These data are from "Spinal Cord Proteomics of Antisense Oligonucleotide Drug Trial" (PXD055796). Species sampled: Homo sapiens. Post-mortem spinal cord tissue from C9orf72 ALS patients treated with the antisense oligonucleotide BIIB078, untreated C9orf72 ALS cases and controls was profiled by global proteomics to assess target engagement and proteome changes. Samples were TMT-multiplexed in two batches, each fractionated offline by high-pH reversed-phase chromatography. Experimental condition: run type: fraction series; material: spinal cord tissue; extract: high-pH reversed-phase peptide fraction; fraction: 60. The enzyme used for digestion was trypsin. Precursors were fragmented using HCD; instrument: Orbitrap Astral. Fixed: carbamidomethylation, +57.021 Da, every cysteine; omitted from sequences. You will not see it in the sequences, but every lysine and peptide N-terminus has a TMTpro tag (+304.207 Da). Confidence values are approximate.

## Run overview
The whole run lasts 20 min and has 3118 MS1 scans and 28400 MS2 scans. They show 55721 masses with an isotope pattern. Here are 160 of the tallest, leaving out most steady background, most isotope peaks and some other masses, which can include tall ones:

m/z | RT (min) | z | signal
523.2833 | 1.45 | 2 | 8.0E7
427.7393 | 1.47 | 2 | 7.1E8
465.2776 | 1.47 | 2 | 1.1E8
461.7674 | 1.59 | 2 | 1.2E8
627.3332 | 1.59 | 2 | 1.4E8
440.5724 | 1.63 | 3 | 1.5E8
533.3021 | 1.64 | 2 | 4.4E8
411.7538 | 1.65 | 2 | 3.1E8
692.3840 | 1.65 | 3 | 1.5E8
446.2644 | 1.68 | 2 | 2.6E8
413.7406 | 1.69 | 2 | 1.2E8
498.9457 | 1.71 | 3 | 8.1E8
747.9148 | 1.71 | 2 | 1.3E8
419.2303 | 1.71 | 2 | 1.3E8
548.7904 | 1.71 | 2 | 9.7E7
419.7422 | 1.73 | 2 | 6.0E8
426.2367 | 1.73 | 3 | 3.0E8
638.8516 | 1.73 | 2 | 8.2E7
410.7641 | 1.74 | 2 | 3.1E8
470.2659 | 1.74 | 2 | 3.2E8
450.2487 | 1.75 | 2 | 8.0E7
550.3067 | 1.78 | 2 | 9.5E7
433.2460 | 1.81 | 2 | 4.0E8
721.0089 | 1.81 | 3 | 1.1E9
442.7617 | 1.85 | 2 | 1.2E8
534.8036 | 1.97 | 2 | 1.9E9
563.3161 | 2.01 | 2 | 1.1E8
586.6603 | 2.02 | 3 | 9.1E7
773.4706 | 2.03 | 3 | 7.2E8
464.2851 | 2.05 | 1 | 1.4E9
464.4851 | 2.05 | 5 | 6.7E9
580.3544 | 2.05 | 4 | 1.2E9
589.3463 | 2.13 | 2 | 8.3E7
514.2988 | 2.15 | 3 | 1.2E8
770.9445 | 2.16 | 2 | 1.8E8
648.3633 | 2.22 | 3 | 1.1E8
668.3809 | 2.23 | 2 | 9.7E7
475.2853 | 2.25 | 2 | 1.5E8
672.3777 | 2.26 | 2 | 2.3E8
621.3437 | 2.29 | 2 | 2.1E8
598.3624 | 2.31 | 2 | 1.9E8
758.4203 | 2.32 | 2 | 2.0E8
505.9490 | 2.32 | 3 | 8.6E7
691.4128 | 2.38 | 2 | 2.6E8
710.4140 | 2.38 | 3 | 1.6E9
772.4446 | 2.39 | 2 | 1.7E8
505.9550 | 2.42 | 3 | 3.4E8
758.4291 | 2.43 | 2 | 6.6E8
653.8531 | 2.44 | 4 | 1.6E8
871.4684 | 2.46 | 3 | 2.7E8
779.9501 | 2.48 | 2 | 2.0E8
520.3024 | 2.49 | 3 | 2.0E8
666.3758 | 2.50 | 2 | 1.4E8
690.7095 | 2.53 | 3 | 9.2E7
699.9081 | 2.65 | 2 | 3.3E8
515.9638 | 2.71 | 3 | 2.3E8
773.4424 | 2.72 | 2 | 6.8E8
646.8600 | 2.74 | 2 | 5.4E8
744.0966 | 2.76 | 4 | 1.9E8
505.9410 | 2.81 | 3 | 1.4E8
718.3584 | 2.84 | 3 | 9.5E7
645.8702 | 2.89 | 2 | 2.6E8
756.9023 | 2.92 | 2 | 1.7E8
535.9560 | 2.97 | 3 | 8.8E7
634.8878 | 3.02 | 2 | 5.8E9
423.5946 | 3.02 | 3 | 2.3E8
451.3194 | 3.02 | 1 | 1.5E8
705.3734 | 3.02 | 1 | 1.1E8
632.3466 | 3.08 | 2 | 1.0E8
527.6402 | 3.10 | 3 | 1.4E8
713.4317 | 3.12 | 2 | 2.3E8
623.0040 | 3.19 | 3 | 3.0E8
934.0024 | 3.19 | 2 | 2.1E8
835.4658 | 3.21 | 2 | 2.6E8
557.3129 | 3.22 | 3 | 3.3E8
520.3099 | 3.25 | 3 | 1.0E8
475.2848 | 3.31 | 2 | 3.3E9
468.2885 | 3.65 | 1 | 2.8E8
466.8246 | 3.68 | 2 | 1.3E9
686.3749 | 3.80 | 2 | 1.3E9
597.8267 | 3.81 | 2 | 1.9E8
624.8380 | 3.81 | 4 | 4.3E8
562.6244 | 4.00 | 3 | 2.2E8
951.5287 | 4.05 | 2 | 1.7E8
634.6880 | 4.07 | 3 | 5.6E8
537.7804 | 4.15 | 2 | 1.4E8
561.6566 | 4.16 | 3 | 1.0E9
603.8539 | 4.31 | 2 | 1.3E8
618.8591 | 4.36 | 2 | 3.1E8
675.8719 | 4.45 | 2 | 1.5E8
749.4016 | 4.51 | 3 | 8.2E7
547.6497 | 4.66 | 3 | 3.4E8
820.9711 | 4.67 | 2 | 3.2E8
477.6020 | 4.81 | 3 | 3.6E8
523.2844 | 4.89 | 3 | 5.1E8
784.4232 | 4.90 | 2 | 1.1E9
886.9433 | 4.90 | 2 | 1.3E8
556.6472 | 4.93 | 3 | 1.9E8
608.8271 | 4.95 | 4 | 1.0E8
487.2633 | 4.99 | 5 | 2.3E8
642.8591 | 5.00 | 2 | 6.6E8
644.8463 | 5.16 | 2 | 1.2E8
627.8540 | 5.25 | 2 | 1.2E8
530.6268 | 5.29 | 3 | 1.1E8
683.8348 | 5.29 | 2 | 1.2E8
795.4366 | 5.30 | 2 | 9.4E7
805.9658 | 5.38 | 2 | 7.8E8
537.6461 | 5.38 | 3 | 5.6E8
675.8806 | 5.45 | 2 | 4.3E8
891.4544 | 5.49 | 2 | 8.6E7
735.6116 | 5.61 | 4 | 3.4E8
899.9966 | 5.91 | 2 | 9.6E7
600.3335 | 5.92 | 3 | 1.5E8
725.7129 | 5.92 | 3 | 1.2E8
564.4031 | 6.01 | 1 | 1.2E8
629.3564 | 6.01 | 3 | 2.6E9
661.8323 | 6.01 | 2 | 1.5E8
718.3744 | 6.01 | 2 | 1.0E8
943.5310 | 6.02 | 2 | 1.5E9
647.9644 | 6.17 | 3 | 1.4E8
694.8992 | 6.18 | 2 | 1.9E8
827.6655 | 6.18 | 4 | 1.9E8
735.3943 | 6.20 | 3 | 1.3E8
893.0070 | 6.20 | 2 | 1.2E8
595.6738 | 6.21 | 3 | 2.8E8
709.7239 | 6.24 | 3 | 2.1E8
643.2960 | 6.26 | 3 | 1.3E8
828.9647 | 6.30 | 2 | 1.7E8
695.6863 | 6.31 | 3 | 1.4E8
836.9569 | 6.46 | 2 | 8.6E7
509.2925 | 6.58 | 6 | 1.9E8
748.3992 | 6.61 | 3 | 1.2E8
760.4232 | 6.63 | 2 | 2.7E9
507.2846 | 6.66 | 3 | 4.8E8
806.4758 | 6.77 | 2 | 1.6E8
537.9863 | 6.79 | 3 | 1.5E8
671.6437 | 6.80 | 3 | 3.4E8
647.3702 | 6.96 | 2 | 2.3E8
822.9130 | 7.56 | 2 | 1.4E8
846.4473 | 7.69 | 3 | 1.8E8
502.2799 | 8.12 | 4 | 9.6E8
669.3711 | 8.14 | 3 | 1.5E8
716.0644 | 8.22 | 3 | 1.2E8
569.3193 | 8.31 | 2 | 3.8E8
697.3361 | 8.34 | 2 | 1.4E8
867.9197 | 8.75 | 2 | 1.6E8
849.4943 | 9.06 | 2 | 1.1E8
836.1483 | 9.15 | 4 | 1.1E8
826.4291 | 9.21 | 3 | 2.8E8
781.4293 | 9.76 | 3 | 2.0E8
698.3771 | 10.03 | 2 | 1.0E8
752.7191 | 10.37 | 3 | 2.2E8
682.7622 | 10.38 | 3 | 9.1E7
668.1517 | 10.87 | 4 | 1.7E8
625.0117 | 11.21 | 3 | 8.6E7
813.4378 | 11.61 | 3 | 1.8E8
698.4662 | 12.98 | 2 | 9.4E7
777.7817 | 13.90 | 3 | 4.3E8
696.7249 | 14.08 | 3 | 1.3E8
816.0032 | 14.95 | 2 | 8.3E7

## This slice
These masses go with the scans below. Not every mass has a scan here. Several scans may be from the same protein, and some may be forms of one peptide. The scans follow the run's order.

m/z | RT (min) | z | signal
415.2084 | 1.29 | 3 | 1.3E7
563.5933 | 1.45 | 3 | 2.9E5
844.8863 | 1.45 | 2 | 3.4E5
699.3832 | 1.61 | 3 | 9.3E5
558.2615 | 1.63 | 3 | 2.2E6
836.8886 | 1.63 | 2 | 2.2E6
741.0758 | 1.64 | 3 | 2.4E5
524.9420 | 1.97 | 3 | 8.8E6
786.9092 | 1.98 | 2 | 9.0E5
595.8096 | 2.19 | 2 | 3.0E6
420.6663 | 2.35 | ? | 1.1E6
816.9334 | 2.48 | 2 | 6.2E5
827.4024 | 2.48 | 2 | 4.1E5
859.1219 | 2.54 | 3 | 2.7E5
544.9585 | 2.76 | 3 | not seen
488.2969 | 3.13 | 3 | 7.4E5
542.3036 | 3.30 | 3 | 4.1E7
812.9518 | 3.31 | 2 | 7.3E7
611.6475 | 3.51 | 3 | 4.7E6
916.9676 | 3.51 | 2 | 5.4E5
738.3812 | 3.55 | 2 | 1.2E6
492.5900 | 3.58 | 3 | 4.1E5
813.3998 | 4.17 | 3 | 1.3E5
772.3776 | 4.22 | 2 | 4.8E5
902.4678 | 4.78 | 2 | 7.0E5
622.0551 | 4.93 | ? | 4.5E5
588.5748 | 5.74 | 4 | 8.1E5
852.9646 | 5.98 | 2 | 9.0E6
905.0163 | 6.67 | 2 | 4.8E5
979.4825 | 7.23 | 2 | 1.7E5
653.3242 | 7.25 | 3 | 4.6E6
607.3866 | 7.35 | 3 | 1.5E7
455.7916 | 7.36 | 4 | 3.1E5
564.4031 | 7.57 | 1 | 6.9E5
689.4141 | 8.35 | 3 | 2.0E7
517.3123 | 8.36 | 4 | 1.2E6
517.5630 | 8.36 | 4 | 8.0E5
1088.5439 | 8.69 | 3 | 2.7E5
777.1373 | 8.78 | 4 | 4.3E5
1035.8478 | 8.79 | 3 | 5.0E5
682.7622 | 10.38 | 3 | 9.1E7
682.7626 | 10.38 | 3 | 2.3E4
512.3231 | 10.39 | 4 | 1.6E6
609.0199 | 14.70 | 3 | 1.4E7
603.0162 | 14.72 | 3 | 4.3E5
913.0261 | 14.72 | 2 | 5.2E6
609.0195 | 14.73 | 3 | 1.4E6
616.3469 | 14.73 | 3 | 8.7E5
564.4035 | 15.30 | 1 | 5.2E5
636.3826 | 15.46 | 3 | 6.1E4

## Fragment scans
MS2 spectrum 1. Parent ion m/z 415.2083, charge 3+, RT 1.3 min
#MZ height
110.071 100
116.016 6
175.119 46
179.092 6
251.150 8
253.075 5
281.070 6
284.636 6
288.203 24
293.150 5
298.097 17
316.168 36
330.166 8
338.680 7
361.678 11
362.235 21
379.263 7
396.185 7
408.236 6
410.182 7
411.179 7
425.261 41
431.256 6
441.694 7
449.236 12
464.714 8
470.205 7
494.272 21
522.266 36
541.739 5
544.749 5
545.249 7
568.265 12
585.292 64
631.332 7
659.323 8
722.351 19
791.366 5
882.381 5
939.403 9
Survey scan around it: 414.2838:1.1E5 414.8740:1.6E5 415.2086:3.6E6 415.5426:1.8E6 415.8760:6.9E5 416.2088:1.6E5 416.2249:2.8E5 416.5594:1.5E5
Labelled peaks:
mz,ion
585.292,y4
293.150,y4^2
722.351,y5 +H
361.678,y5^2
882.381,y6 +C
441.694,y6^2
362.235,b1 +G
522.266,b2 +C
659.323,b3 +H
330.166,b3^2
411.179,y3-18
568.265,y4-17
284.636,y4-17^2
494.272,a2
631.332,a3
251.150,internal HL
298.097,internal CH
110.071,immonium H
Proposed peptide: GCHRHLC - leaning
Protein: Calcium-dependent secretion activator 1 (CADPS, Q9ULU8) (or a close relative), if the peptide is right

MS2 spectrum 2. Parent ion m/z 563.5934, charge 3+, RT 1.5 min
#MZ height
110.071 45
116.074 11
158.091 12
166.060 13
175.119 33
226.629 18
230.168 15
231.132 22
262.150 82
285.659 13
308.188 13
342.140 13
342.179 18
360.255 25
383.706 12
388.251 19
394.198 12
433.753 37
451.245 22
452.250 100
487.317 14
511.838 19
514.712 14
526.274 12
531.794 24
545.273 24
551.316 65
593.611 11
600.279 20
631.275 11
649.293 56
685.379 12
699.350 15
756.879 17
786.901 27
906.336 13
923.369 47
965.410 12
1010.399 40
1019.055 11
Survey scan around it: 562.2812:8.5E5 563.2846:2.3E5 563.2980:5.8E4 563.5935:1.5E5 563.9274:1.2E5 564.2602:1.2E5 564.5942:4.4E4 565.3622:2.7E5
Labelled peaks:
mz,ion
175.119,y1 +R
262.150,y2 +S
649.293,y6
923.369,y9 +GGC
1010.399,y10 +S
452.250,b1 +M(+15.99)
551.316,b2 +V
158.091,y1-17
631.275,y6-18
906.336,y9-17
487.317,b2-64
Proposed peptide: M(+15.99)VQSGGCSANDSR - confident
Protein: Calcium-dependent secretion activator 1 (CADPS, Q9ULU8)

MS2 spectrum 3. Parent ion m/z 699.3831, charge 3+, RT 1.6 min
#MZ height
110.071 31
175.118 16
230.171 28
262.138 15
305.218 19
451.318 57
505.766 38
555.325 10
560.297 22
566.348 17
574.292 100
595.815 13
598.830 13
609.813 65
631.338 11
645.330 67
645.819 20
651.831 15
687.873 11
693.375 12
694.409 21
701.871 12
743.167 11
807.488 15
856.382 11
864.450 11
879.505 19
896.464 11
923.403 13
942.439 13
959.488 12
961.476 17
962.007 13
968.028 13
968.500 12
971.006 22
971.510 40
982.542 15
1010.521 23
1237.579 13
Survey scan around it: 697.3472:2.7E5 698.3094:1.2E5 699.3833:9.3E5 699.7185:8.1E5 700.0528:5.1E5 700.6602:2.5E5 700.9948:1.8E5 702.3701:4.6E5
Labelled peaks:
mz,ion
451.318,y1 +K
566.348,y2 +D
694.409,y3 +Q
807.488,y4 +I
1010.521,b5
505.766,b5^2
574.292,b6^2 +H
609.813,b7^2 +A
645.330,b8^2 +A
701.871,b9^2 +I
864.450,b4-17
693.375,prec-18^3
110.071,immonium H
Proposed peptide: RYEQEHAAIQDK - confident
Protein: MICOS complex subunit MIC25 (CHCHD6, Q9BRQ6)

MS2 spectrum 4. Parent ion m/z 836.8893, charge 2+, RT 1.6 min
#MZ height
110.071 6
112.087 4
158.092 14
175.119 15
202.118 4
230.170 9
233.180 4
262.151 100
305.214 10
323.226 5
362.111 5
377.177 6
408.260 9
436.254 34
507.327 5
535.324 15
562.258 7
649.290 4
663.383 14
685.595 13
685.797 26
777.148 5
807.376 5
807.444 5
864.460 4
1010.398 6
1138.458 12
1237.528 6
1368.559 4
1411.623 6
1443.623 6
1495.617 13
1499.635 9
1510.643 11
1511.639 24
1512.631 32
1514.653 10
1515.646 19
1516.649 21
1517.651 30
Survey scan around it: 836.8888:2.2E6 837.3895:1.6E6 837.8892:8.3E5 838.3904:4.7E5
Relative to scan 2, the neutral mass is about 15.99 Da lighter. Recurring here: that scan's y1, y2, y6 and y10. Moved by the same mass: that scan's b1 to 436.254, b2 to 535.324.
Labelled peaks:
mz,ion
175.119,y1 +R
262.151,y2 +S
377.177,y3 +D
562.258,y5 +AN
649.290,y6 +S
1010.398,y10
1138.458,y11 +Q
1237.528,y12 +V
436.254,b1 +M
535.324,b2 +V
663.383,b3 +Q
807.444,b5 +SG
864.460,b6 +G
1411.623,b11
158.092,y1-17
408.260,a1
507.327,a2
362.111,internal SGGC
112.087,immonium R-17
305.214,tag ion
Proposed peptide: MVQSGGCSANDSR - confident
Protein: Calcium-dependent secretion activator 1 (CADPS, Q9ULU8)

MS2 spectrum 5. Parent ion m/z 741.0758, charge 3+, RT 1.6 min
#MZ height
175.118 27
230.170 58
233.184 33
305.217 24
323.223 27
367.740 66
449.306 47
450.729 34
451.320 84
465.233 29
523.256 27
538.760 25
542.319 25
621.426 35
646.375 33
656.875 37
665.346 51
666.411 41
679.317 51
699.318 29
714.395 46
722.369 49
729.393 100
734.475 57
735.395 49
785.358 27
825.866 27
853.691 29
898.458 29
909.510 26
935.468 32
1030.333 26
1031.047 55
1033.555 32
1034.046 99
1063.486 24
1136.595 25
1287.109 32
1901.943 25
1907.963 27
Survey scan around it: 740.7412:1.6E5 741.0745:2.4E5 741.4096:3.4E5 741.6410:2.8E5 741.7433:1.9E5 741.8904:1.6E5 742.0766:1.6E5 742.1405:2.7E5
Labelled peaks:
mz,ion
451.320,y1 +K
666.411,y3 +NT
909.510,y5 +NE
656.875,b6^2
735.395,prec-17^3
305.217,tag ion
Proposed peptide: DKETTENENTK - fairly confident
Protein: Secretogranin-1 (CHGB, P05060)

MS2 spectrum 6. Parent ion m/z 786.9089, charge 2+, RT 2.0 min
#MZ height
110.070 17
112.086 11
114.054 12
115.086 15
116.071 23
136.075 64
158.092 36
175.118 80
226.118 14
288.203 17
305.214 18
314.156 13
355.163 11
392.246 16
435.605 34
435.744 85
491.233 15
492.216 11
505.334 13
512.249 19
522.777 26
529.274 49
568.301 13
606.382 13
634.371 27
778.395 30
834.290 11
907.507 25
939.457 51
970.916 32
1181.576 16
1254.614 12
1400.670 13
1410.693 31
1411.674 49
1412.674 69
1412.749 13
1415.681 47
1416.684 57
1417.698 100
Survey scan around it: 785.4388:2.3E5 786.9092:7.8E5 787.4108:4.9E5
Labelled peaks:
mz,ion
175.118,y1 +R
529.274,y4 +PQE
939.457,y7 +ICH
1181.576,y9 +LE
392.246,b1 +S
505.334,b2 +L
634.371,b3 +E
522.777,b6^2 +ICH
158.092,y1-17
512.249,y4-17
606.382,a3
778.395,prec-17^2
355.163,internal PQE
110.070,immonium H
112.086,immonium R-17
305.214,tag ion
Proposed peptide: SLEICHPQER - confident
Protein: Acyl-coenzyme A thioesterase 9, mitochondrial (ACOT9, Q9Y305)

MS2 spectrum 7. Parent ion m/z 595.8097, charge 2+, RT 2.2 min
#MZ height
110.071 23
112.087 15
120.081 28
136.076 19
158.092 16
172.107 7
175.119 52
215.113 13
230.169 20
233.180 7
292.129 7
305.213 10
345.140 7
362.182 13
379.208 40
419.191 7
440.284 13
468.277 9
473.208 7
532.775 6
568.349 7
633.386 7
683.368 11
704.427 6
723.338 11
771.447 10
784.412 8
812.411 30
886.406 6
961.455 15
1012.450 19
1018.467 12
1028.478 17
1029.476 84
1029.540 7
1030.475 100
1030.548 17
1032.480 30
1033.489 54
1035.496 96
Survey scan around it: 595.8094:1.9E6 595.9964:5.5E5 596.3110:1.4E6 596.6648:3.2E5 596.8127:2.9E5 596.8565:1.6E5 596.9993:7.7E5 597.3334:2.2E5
Labelled peaks:
mz,ion
175.119,y1 +R
379.208,y3 +FG
723.338,y6 +QSE
468.277,b1 +Y
683.368,b3 +QS
812.411,b4 +E
158.092,y1-17
215.113,y2-17
362.182,y3-17
440.284,a1
784.412,a4
345.140,internal QSE
112.087,immonium R-17
120.081,immonium F
136.076,immonium Y
305.213,tag ion
Proposed peptide: YQSEFGR - fairly confident
Protein: Annexin A7 (ANXA7, P20073)

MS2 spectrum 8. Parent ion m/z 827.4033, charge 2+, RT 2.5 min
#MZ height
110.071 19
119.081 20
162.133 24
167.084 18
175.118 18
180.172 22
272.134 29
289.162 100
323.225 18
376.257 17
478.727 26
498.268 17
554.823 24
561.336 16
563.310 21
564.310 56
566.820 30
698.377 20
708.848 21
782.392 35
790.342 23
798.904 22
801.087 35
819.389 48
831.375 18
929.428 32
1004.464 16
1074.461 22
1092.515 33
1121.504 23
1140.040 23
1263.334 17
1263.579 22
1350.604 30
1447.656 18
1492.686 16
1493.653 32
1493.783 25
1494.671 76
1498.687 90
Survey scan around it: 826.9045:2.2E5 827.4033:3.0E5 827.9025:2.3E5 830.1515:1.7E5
Labelled peaks:
mz,ion
175.118,y1 +R
289.162,y2 +N
831.375,y7
563.310,b3 +SGN
272.134,y2-17
1074.461,y9-17
Proposed peptide: SGNYPPCIGDNR - leaning
Protein: Glutathione S-transferase LANCL1 (LANCL1, O43813), if the peptide is right

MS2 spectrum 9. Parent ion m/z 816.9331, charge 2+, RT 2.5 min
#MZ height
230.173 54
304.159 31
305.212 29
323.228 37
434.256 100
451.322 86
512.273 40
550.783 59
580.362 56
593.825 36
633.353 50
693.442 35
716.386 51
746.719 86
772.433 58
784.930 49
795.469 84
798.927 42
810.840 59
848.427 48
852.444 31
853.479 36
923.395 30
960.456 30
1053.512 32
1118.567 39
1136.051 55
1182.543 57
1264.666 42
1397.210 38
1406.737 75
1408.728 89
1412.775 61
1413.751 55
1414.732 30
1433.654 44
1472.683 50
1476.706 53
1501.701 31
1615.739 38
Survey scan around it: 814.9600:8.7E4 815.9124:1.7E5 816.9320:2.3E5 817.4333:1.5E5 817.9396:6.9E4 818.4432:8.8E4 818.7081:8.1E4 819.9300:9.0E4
Labelled peaks:
mz,ion
451.322,y1 +K
580.362,y2 +E
693.442,y3 +L
853.479,y4 +C
434.256,b1 +E
633.353,b3 +QA
1053.512,b6 +M(+15.99)CL
1182.543,b7 +E
716.386,b4-64
923.395,b5-17
784.930,prec-64^2
305.212,tag ion
Proposed peptide: EQAM(+15.99)CLEK - confident
Protein: Pituitary adenylate cyclase-activating polypeptide type I receptor (ADCYAP1R1, P41586)

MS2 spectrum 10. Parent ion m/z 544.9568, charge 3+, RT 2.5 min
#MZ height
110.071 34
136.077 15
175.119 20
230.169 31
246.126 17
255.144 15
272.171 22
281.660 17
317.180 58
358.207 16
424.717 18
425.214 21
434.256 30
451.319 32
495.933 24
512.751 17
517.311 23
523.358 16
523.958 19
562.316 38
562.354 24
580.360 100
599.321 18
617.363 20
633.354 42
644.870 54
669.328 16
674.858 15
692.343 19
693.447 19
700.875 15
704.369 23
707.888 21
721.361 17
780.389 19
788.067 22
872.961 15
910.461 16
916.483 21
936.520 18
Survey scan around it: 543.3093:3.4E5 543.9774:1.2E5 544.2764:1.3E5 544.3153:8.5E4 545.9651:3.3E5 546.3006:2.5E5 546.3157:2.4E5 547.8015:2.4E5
The same neutral mass as scan 9, at another charge and at about the same time. The peaks in common include scan 9's b1, b3, y1, y2 and y3.
Labelled peaks:
mz,ion
451.319,y1 +K
580.360,y2 +E
693.447,y3 +L
434.256,b1 +E
562.316,b2 +Q
633.354,b3 +A
780.389,b4 +M(+15.99)
562.354,y2-18
936.520,y5-64
Proposed peptide: EQAM(+15.99)CLEK - confident
Protein: Pituitary adenylate cyclase-activating polypeptide type I receptor (ADCYAP1R1, P41586)

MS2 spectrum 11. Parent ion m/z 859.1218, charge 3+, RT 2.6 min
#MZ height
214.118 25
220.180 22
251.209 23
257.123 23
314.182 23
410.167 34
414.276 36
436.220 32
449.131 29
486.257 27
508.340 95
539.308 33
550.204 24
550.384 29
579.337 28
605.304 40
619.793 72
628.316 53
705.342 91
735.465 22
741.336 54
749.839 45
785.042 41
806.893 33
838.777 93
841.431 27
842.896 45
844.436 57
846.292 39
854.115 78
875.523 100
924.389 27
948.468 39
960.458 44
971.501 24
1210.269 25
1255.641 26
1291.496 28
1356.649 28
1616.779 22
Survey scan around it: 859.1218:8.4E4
Labelled peaks:
mz,ion
508.340,y2 +GK
579.337,b2 +HH
628.316,b7^2
806.893,b10^2 +EDL
741.336,b9-18^2
414.276,a1
Proposed peptide: HHYEQQQEDLARN(+0.98)LGK - doubtful; HHYEQQQ(+0.98)EDLARNLGK - doubtful
Protein: Chromodomain-helicase-DNA-binding protein 4 (CHD4, Q14839) (or a close relative), if the peptide is right

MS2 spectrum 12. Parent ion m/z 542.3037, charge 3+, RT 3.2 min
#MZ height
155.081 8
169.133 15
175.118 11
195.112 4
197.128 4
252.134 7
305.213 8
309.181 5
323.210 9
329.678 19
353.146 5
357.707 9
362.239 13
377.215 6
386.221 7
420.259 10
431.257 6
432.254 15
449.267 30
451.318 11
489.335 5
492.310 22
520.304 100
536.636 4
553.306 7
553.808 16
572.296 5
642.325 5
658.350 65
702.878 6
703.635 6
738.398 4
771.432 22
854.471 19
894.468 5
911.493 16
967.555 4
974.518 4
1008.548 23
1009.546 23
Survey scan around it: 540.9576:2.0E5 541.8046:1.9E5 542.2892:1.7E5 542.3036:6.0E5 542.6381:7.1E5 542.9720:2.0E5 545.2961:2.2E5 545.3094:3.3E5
Labelled peaks:
mz,ion
175.118,y1 +R
432.254,y4 +GSI
658.350,y6 +PE
329.678,y6^2
854.471,y8 +PV
911.493,y9 +G
1008.548,y10 +P
553.306,y11^2 +P
362.239,b1 +G
449.267,b2 +S
520.304,b3 +A
771.432,b6 +PPG
967.555,b8 +PV
894.468,y9-17
431.257,b2-18
492.310,a3
155.081,internal PG
169.133,internal PV-28
195.112,internal PP
197.128,internal PV
252.134,internal PPG
305.213,tag ion
1009.546,y10 isotope
Proposed peptide: GSAPPGPVPEGSIR - confident
Protein: Glutathione S-transferase omega-1 (GSTO1, P78417)

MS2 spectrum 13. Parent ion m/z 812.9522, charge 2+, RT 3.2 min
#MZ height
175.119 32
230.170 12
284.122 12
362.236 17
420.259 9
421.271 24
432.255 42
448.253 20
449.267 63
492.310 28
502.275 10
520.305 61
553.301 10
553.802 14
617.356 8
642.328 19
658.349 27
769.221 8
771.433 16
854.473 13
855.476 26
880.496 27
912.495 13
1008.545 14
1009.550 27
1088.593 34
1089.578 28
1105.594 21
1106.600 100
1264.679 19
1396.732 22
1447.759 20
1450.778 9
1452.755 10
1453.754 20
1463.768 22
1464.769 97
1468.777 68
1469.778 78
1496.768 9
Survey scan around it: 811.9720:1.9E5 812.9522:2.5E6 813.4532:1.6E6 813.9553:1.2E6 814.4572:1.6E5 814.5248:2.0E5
Same neutral mass as scan 12, in a different charge state and at about the same time. Shared peaks include scan 12's b3, b6, y1, y4, y6, y8, y10 and y11^2.
Labelled peaks:
mz,ion
175.119,y1 +R
432.255,y4 +GSI
658.349,y6 +PE
854.473,y8 +PV
1008.545,y10 +PG
1105.594,y11 +P
553.301,y11^2
362.236,b1 +G
449.267,b2 +S
520.305,b3 +A
617.356,b4 +P
771.433,b6 +PG
1450.778,b13
421.271,a2
492.310,a3
284.122,internal PEG
448.253,internal PPGPV
Proposed peptide: GSAPPGPVPEGSIR - confident
Protein: Glutathione S-transferase omega-1 (GSTO1, P78417)

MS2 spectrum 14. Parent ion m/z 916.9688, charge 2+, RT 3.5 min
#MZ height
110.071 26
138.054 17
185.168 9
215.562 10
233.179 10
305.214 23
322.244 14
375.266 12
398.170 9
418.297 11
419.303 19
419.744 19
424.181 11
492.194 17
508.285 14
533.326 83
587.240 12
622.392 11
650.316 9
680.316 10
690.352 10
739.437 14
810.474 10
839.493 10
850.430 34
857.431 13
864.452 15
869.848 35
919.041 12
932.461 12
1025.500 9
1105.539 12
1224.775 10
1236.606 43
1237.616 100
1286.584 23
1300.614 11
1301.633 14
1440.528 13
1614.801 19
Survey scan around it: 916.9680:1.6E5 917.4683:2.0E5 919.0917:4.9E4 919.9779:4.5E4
Labelled peaks:
mz,ion
508.285,y4
1300.614,y11
418.297,b1 +I
533.326,b2 +D
1236.606,y11-64
110.071,immonium H
305.214,tag ion
Proposed peptide: IDPHAPNEM(+15.99)LYGR - fairly confident
Protein: Glutathione S-transferase LANCL1 (LANCL1, O43813)

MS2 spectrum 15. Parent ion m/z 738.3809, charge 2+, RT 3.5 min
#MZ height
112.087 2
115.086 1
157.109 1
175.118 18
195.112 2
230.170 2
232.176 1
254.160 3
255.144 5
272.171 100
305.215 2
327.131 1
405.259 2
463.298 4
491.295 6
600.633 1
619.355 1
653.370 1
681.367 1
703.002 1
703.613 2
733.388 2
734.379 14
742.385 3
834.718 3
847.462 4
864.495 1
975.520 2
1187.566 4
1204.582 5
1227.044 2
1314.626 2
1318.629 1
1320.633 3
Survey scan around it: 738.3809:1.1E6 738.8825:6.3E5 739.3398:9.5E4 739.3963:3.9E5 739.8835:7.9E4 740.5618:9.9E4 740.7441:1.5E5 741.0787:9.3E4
Labelled peaks:
mz,ion
175.118,y1 +R
272.171,y2 +P
742.385,y6
491.295,b1 +W
619.355,b2 +Q
734.379,b3 +D
847.462,b4 +I
975.520,b5 +Q
1204.582,b7 +ND
157.109,y1-18
254.160,y2-18
255.144,y2-17
1187.566,b7-17
463.298,a1
327.131,internal NDP
112.087,immonium R-17
305.215,tag ion
Proposed peptide: WQDIQNDPR - confident
Protein: Chromodomain-helicase-DNA-binding protein 4 (CHD4, Q14839) (or a close relative)

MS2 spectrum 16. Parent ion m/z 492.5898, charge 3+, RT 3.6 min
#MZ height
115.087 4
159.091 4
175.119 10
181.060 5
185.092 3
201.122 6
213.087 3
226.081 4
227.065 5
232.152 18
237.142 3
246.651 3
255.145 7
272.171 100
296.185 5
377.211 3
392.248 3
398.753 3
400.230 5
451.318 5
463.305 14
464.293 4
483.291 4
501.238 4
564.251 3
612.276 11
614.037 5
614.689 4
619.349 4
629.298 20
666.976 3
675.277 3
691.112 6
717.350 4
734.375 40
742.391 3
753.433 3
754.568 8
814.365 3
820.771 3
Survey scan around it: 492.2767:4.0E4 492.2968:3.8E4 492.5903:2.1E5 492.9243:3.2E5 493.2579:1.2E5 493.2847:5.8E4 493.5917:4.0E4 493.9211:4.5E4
Same neutral mass as scan 15, in a different charge state and at about the same time. The peaks in common include scan 15's b2, b3, y1 and y2.
Labelled peaks:
mz,ion
175.119,y1 +R
272.171,y2 +P
501.238,y4 +ND
629.298,y5 +Q
619.349,b2 +WQ
734.375,b3 +D
255.145,y2-17
612.276,y5-17
717.350,b3-17
185.092,internal DP-28
213.087,internal DP
159.091,immonium W
Proposed peptide: WQDIQNDPR - confident
Protein: Chromodomain-helicase-DNA-binding protein 4 (CHD4, Q14839) (or a close relative)

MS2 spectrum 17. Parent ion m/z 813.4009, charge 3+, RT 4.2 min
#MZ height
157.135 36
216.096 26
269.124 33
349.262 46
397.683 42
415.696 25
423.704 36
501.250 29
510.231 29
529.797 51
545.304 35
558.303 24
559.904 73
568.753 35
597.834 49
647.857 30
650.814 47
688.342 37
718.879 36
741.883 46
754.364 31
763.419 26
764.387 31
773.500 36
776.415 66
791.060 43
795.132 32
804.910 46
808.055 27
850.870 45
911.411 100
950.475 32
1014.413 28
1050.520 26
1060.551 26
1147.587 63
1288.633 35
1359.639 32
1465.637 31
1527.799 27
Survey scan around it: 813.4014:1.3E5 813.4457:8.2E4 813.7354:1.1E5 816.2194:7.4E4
Labelled peaks:
mz,ion
1527.799,y17
764.387,b4
911.411,b5 +M(+15.99)
Proposed peptide: SEENM(+15.99)PGGGLSAGLASANSNVR - tentative
Protein: Ral GTPase-activating protein subunit alpha-1 (RALGAPA1, Q6GYQ0), if the peptide is right

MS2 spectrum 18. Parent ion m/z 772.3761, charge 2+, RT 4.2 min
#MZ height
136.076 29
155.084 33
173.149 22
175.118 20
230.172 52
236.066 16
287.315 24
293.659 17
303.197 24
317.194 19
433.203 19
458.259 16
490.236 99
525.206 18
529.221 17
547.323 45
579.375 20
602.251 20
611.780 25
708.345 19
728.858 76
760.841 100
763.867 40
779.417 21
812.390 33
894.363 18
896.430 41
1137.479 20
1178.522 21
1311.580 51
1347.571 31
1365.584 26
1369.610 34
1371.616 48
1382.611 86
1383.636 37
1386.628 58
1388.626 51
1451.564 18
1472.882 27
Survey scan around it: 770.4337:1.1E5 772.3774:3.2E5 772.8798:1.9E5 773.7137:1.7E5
Labelled peaks:
mz,ion
175.118,y1 +R
490.236,y5
812.390,b4
602.251,y6-17
763.867,prec-17^2
Proposed peptide: FACELEGNSGR - fairly confident
Protein: Indolethylamine N-methyltransferase (INMT, O95050)

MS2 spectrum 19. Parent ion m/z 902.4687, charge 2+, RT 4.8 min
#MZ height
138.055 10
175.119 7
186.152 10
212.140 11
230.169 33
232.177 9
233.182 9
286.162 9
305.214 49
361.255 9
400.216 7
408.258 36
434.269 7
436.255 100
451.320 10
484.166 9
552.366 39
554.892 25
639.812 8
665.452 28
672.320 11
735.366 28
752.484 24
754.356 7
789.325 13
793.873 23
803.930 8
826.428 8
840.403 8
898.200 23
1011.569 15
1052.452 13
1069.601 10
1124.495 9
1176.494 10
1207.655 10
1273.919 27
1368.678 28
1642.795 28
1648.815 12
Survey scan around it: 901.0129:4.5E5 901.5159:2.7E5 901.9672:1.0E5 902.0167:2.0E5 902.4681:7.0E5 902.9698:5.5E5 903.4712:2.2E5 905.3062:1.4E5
Labelled peaks:
mz,ion
451.320,y1 +K
552.366,y2 +T
665.452,y3 +L
752.484,y4 +S
1368.678,y10
436.255,b1 +M
735.366,b4 +PSD
1052.452,b7 +SDD
408.258,a1
305.214,tag ion
Proposed peptide: MPSDSDDSLTK - confident
Protein: Ral GTPase-activating protein subunit alpha-1 (RALGAPA1, Q6GYQ0) (or a close relative)

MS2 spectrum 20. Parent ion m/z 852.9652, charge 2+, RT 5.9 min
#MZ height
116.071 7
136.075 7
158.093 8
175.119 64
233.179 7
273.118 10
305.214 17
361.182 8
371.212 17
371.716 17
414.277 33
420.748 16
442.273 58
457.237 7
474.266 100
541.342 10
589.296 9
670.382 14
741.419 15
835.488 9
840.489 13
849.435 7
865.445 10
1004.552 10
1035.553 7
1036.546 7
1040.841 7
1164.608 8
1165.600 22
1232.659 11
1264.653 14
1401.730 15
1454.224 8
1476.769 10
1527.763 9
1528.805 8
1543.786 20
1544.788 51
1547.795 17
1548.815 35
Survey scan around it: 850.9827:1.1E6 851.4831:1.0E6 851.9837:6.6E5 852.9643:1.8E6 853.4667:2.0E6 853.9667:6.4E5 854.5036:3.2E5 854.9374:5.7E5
Labelled peaks:
mz,ion
175.119,y1 +R
361.182,y3 +AD
474.266,y4 +I
589.296,y5 +D
865.445,y7 +YI
1035.553,y9 +AV
442.273,b1 +H
541.342,b2 +V
670.382,b3 +E
741.419,b4 +A
840.489,b5 +V
158.093,y1-17
273.118,y2-17
457.237,y4-17
414.277,a1
136.075,immonium Y
305.214,tag ion
Proposed peptide: HVEAVYIDIADR - confident
Protein: Phosphatidylinositol transfer protein alpha isoform (PITPNA, Q00169)

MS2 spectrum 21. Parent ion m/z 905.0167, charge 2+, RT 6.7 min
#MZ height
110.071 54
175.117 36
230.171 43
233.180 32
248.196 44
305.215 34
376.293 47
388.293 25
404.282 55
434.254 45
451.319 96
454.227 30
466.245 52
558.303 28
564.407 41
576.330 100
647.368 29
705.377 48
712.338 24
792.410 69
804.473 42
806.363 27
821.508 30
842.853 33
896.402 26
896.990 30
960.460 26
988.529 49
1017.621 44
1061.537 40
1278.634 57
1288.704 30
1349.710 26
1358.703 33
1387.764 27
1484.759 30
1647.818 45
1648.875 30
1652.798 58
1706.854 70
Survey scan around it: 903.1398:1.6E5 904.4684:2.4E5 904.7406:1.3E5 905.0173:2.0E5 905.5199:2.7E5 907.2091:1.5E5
Labelled peaks:
mz,ion
451.319,y1 +K
564.407,y2 +L
821.508,y4 +QE
1017.621,y6 +PV
404.282,b1 +V
576.330,b3 +GN(+0.98)
705.377,b4 +E
792.410,b5 +S
988.529,b7 +PV
1358.703,b10 +QEL
804.473,y4-17
1387.764,y10-18
376.293,a1
454.227,internal PVQE
305.215,tag ion
Proposed peptide: VGN(+0.98)ESPVQELK - confident
Protein: WD repeat-containing protein 44 (WDR44, Q5JSH3)

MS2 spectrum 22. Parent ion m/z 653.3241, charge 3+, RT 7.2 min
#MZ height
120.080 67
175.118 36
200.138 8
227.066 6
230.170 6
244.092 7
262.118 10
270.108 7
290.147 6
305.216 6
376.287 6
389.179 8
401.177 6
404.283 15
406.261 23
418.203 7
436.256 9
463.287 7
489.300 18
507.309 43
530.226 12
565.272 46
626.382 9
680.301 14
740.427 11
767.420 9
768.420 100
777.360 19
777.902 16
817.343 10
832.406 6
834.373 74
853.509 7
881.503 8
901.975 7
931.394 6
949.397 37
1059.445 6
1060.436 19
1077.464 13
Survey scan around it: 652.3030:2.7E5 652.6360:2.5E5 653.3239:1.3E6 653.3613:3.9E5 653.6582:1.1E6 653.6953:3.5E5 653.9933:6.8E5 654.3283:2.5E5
Labelled peaks:
mz,ion
175.118,y1 +R
290.147,y2 +D
418.203,y3 +Q
565.272,y4 +F
680.301,y5 +D
777.360,y6 +P
389.179,y6^2
834.373,y7 +G
949.397,y8 +D
1077.464,y9 +Q
406.261,b1 +T
507.309,b2 +T
768.420,b4 +FN
881.503,b5 +I
401.177,y3-17
817.343,y7-17
931.394,y8-18
1059.445,y9-18
1060.436,y9-17
530.226,y9-18^2
489.300,b2-18
626.382,a3
740.427,a4
853.509,a5
244.092,internal QD
262.118,internal FN
270.108,internal DGP
120.080,immonium F
305.216,tag ion
Proposed peptide: TTFNIQDGPDFQDR - confident
Protein: Thioredoxin, mitochondrial (TXN2, Q99757)

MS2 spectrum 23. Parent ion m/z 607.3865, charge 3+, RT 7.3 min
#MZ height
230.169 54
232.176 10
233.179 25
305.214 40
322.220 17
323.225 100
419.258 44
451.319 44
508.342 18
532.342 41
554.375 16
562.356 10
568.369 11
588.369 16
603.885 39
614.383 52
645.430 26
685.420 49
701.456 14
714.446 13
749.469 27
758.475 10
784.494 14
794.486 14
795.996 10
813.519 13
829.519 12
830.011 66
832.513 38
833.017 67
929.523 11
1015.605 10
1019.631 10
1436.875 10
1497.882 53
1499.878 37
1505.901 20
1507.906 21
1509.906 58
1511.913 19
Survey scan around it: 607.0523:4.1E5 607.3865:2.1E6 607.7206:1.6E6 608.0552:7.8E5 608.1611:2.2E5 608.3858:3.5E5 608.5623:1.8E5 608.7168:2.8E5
Labelled peaks:
mz,ion
451.319,y1 +K
614.383,y2 +Y
588.369,y4^2 +EK
701.456,y6^2 +LL
419.258,b1 +N
532.342,b2 +L
645.430,b3 +L
603.885,b5^2 +EK
685.420,b6^2 +Y
305.214,tag ion
Proposed peptide: NLLEKYK - confident
Protein: Ribonucleases P/MRP protein subunit POP1 (POP1, Q99575)

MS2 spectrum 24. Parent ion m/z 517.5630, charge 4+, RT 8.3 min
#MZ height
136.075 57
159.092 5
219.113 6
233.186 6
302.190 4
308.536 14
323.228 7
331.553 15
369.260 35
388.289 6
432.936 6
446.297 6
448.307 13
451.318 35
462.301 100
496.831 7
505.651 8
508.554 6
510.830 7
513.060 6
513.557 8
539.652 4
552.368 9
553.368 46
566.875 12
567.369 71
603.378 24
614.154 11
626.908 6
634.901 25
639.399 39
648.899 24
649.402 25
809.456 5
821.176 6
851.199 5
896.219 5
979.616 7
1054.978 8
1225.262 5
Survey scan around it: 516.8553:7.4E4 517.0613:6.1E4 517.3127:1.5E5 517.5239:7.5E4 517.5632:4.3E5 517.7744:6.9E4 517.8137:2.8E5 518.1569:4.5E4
Labelled peaks:
mz,ion
451.318,y1 +K
552.368,y2 +T
639.399,y3 +S
369.260,b1^2 +K
462.301,b2^2 +W
510.830,b3^2 +P
567.369,b4^2 +L
648.899,b5^2 +Y
513.060,prec-17^4
136.075,immonium Y
159.092,immonium W
553.368,y2 isotope
649.402,b5^2 isotope
Proposed peptide: KWPLYMSTK at M+1 - confident
Protein: Isocitrate dehydrogenase [NADP], mitochondrial (IDH2, P48735)

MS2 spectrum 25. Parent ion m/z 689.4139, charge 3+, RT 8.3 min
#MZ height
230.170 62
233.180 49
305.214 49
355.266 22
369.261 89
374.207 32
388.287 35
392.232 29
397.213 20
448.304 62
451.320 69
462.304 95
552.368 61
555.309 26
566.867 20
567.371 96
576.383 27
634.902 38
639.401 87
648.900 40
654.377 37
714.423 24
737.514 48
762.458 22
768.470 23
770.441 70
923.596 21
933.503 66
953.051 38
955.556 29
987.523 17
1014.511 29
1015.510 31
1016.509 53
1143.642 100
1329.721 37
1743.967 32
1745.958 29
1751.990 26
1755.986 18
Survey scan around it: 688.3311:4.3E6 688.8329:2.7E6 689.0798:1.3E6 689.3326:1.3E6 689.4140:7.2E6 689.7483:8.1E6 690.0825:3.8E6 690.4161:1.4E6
Labelled peaks:
mz,ion
451.320,y1 +K
552.368,y2 +T
639.401,y3 +S
770.441,y4 +M
933.503,y5 +Y
1143.642,y7 +PL
1329.721,y8 +W
737.514,b1 +K
369.261,b1^2
923.596,b2 +W
462.304,b2^2
567.371,b4^2 +PL
648.900,b5^2 +Y
714.423,b6^2 +M
374.207,internal PLY
305.214,tag ion
Proposed peptide: KWPLYMSTK - confident
Protein: Isocitrate dehydrogenase [NADP], mitochondrial (IDH2, P48735)

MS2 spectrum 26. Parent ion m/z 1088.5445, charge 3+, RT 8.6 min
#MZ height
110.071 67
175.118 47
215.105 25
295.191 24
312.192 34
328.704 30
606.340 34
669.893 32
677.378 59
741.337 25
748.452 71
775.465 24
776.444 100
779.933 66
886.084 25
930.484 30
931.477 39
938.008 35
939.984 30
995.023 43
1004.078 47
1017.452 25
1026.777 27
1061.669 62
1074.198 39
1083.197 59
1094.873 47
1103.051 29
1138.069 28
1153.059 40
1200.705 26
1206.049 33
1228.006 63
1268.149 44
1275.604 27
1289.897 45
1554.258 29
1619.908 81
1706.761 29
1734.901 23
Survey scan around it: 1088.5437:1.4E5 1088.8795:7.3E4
Labelled peaks:
mz,ion
175.118,y1 +R
606.340,b3 +SDV
677.378,b4 +A
776.444,b5 +V
1200.705,b9
748.452,a5
312.192,internal PLT
110.071,immonium H
Proposed peptide: SDVAVPLTLHGYSDLDSEEPGTGGAASRR at M+2 - tentative
Protein: MAP6 domain-containing protein 1 (MAP6D1, Q9H9H5), if the peptide is right

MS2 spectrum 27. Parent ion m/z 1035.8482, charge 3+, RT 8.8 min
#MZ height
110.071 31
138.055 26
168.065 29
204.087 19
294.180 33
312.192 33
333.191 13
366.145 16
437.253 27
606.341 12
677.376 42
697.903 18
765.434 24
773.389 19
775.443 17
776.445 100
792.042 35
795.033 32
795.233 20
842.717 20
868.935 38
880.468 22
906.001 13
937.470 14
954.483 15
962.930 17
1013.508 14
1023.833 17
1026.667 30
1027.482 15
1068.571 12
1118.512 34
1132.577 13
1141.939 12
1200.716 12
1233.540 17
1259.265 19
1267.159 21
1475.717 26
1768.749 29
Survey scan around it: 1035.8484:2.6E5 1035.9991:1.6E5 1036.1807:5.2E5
Labelled peaks:
mz,ion
333.191,y3 +ASR
773.389,y9
1118.512,y12 +SEE
1233.540,y13 +D
1768.749,y18
606.341,b3 +SDV
677.376,b4 +A
776.445,b5 +V
1200.716,b9
697.903,b11^2 +HG
880.468,b14^2 +YSD
294.180,internal PLT-18
312.192,internal PLT
110.071,immonium H
Proposed peptide: SDVAVPLTLHGYSDLDSEEPGTGGAASR - fairly confident
Protein: MAP6 domain-containing protein 1 (MAP6D1, Q9H9H5)

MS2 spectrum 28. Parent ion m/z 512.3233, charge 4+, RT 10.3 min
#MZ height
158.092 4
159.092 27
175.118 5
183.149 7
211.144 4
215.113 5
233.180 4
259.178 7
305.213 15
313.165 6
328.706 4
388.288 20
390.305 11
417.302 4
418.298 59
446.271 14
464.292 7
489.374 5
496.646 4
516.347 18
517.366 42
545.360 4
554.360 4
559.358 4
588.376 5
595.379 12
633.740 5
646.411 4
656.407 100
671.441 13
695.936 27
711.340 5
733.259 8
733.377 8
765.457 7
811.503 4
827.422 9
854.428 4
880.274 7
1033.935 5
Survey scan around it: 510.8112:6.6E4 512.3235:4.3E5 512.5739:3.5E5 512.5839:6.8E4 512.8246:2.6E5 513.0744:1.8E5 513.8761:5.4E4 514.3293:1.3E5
Labelled peaks:
mz,ion
175.118,y1 +R
446.271,y4 +TIG
559.358,y5 +I
656.407,y6 +P
328.706,y6^2
595.379,y8^2 +TK
765.457,y11^2 +PGW
418.298,b1 +L
517.366,b2 +V
671.441,b4 +PG
695.936,b7^2 +WTK
158.092,y1-17
215.113,y2-17
390.305,a1
489.374,a2
183.149,internal PI-28
211.144,internal PI
159.092,immonium W
305.213,tag ion
Proposed peptide: LVPGWTKPITIGR - confident
Protein: Isocitrate dehydrogenase [NADP], mitochondrial (IDH2, P48735)

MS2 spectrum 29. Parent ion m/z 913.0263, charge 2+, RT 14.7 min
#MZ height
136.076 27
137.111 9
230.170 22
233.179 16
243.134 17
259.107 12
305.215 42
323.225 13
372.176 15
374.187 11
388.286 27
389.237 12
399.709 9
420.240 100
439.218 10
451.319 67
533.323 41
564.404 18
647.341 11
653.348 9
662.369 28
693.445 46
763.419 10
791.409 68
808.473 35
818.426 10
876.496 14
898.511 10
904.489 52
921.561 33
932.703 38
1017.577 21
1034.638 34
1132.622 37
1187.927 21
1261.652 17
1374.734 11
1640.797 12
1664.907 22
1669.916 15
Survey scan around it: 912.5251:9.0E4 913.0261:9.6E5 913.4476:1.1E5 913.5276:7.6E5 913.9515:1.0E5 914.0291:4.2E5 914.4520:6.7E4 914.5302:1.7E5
Labelled peaks:
mz,ion
451.319,y1 +K
564.404,y2 +L
693.445,y3 +E
808.473,y4 +D
921.561,y5 +I
1034.638,y6 +I
420.240,b1 +D
533.323,b2 +I
662.369,b3 +E
791.409,b4 +E
904.489,b5 +I
1017.577,b6 +I
1261.652,b8 +DE
1374.734,b9 +L
763.419,a4
876.496,a5
243.134,internal IE
372.176,internal IEE
305.215,tag ion
Proposed peptide: DIEEIIDELK - confident
Protein: NADH dehydrogenase [ubiquinone] flavoprotein 2, mitochondrial (NDUFV2, P19404)

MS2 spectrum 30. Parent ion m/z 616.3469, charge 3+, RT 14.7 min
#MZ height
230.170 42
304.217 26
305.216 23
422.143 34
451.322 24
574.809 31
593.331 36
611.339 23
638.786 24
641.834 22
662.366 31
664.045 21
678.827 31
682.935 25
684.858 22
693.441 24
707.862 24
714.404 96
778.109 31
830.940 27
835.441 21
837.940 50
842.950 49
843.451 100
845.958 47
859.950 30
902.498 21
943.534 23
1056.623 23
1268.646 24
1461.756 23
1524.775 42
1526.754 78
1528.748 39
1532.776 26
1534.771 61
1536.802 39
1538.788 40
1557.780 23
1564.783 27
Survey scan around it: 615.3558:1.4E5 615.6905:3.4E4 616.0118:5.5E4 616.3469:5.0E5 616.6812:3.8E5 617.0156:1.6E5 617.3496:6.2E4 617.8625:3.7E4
Compared with scan 29, the neutral mass is about 21.98 Da heavier. Shared peaks include scan 29's b3 and y1. Moved by the same mass: scan 29's y5 to 943.534, y6 to 1056.623.
Labelled peaks:
mz,ion
451.322,y1 +K
943.534,y5
1056.623,y6 +I
593.331,y7^2 +E
714.404,y9^2 +IE
662.366,b3 +DIE
305.216,tag ion
Proposed peptide: DIEEIIDELK plus a sodium ion in place of a proton (+21.982 Da), site not determined - fairly confident
Protein: NADH dehydrogenase [ubiquinone] flavoprotein 2, mitochondrial (NDUFV2, P19404)

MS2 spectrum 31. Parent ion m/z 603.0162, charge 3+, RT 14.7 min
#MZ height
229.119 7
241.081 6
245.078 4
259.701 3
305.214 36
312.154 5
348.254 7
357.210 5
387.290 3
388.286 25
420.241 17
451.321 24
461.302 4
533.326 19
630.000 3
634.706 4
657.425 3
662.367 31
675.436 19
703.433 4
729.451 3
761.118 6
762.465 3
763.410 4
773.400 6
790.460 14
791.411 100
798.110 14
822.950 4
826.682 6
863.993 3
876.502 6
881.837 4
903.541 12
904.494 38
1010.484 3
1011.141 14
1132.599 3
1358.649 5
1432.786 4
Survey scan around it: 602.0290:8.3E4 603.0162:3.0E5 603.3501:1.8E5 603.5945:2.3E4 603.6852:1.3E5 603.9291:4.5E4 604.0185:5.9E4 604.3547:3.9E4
Compared with scan 29, the neutral mass is about 18.01 Da lighter. Recurring here: scan 29's b1, b2, b3, b4, b5 and y1. Moved by the same mass: scan 29's y3 to 675.436, y4 to 790.460, y5 to 903.541.
Labelled peaks:
mz,ion
451.321,y1 +K
675.436,y3 +E(-18.01)L
790.460,y4 +D
903.541,y5 +I
420.241,b1 +D
533.326,b2 +I
662.367,b3 +E
791.411,b4 +E
904.494,b5 +I
1132.599,b7 +ID
657.425,y3-18
773.400,b4-18
763.410,a4
876.502,a5
229.119,internal ID
305.214,tag ion
Proposed peptide: DIEEIIDE(-18.01)LK - fairly confident
Protein: NADH dehydrogenase [ubiquinone] flavoprotein 2, mitochondrial (NDUFV2, P19404)

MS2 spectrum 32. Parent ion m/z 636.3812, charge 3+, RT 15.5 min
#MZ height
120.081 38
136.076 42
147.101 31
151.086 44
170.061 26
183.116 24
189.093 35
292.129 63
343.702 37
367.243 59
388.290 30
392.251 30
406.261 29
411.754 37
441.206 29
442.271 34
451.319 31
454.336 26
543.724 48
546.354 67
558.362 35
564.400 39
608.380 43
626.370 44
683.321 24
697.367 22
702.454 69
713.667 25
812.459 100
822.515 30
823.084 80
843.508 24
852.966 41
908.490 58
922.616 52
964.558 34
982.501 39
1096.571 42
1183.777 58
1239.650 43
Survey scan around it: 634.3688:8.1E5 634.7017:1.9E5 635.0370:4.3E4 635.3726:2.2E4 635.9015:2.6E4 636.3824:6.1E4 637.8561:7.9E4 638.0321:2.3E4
Labelled peaks:
mz,ion
451.319,y1 +K
564.400,y2 +L
546.354,b2 +IQ
822.515,b4 +YL
136.076,immonium Y
Proposed peptide: IQYLVYQMLK - fairly confident
Protein: Mitogen-activated protein kinase 13 (MAPK13, O15264)

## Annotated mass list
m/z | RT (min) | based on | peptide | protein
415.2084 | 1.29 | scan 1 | GCHRHLC (uncertain) | CADPS (or a close relative), if the peptide is right
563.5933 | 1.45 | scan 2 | M(+15.99)VQSGGCSANDSR | CADPS
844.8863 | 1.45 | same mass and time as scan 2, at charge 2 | M(+15.99)VQSGGCSANDSR | CADPS
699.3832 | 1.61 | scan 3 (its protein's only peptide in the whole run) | RYEQEHAAIQDK | CHCHD6 (rests on one peptide)
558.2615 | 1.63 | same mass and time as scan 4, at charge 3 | MVQSGGCSANDSR | CADPS
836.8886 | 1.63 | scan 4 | MVQSGGCSANDSR | CADPS
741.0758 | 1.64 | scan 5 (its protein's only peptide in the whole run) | DKETTENENTK | CHGB (rests on one peptide)
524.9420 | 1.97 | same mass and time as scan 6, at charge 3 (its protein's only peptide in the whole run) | SLEICHPQER | ACOT9 (rests on one peptide)
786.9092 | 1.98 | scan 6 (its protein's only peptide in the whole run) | SLEICHPQER | ACOT9 (rests on one peptide)
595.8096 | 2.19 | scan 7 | YQSEFGR | ANXA7
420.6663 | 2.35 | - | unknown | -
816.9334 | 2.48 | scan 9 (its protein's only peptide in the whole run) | EQAM(+15.99)CLEK | ADCYAP1R1 (rests on one peptide)
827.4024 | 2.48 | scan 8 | SGNYPPCIGDNR (uncertain) | LANCL1, if the peptide is right
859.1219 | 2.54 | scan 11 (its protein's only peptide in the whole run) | HHYEQQQEDLARN(+0.98)LGK (only a guess) | CHD4 (or a close relative), if the peptide is right (rests on one peptide)
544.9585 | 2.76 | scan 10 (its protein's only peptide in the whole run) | EQAM(+15.99)CLEK | ADCYAP1R1 (rests on one peptide)
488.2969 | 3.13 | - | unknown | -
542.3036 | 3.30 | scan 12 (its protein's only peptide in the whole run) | GSAPPGPVPEGSIR | GSTO1 (rests on one peptide)
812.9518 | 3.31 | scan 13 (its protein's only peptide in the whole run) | GSAPPGPVPEGSIR | GSTO1 (rests on one peptide)
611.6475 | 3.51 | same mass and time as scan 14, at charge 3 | IDPHAPNEM(+15.99)LYGR | LANCL1
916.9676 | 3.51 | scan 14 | IDPHAPNEM(+15.99)LYGR | LANCL1
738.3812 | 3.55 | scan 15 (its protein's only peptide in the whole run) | WQDIQNDPR | CHD4 (or a close relative) (rests on one peptide)
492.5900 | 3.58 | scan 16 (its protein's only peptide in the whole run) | WQDIQNDPR | CHD4 (or a close relative) (rests on one peptide)
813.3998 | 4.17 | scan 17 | SEENM(+15.99)PGGGLSAGLASANSNVR (uncertain) | RALGAPA1, if the peptide is right
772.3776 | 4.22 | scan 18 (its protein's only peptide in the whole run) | FACELEGNSGR | INMT (rests on one peptide)
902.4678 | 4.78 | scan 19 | MPSDSDDSLTK | RALGAPA1 (or a close relative)
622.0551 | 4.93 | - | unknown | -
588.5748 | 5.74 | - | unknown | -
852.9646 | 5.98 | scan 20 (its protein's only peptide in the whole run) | HVEAVYIDIADR | PITPNA (rests on one peptide)
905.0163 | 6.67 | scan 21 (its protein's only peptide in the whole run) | VGN(+0.98)ESPVQELK | WDR44 (rests on one peptide)
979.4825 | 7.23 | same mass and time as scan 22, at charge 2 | TTFNIQDGPDFQDR | TXN2
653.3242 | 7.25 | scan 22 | TTFNIQDGPDFQDR | TXN2
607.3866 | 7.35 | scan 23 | NLLEKYK | POP1
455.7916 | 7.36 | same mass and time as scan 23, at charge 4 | NLLEKYK | POP1
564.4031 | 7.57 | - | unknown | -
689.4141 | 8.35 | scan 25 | KWPLYMSTK | IDH2
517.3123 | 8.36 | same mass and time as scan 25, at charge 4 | KWPLYMSTK | IDH2
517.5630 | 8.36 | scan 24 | KWPLYMSTK at M+1 | IDH2
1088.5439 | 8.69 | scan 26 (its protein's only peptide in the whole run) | SDVAVPLTLHGYSDLDSEEPGTGGAASRR at M+2 (uncertain) | MAP6D1, if the peptide is right (rests on one peptide)
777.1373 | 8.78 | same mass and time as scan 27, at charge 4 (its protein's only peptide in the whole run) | SDVAVPLTLHGYSDLDSEEPGTGGAASR | MAP6D1 (rests on one peptide)
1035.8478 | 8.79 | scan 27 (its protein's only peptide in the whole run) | SDVAVPLTLHGYSDLDSEEPGTGGAASR | MAP6D1 (rests on one peptide)
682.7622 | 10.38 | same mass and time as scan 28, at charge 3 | LVPGWTKPITIGR | IDH2
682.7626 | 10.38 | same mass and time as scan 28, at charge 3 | LVPGWTKPITIGR | IDH2
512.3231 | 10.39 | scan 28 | LVPGWTKPITIGR | IDH2
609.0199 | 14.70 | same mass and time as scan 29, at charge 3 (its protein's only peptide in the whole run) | DIEEIIDELK | NDUFV2 (rests on one peptide)
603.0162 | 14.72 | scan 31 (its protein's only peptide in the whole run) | DIEEIIDE(-18.01)LK | NDUFV2 (rests on one peptide)
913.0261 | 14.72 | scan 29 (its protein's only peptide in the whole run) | DIEEIIDELK | NDUFV2 (rests on one peptide)
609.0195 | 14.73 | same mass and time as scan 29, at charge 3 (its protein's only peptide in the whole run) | DIEEIIDELK | NDUFV2 (rests on one peptide)
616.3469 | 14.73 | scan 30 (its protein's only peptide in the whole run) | DIEEIIDELK and a sodium ion in place of a proton (+21.982 Da), position not fixed by the fragments | NDUFV2 (rests on one peptide)
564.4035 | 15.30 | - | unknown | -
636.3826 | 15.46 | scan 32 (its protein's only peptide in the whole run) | IQYLVYQMLK | MAPK13 (rests on one peptide)

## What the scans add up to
- Scans 24, 25 and 28: 2 peptides of Isocitrate dehydrogenase [NADP], mitochondrial (IDH2, P48735). These scans cover residues 160-172 and 243-251 of its 452 residues.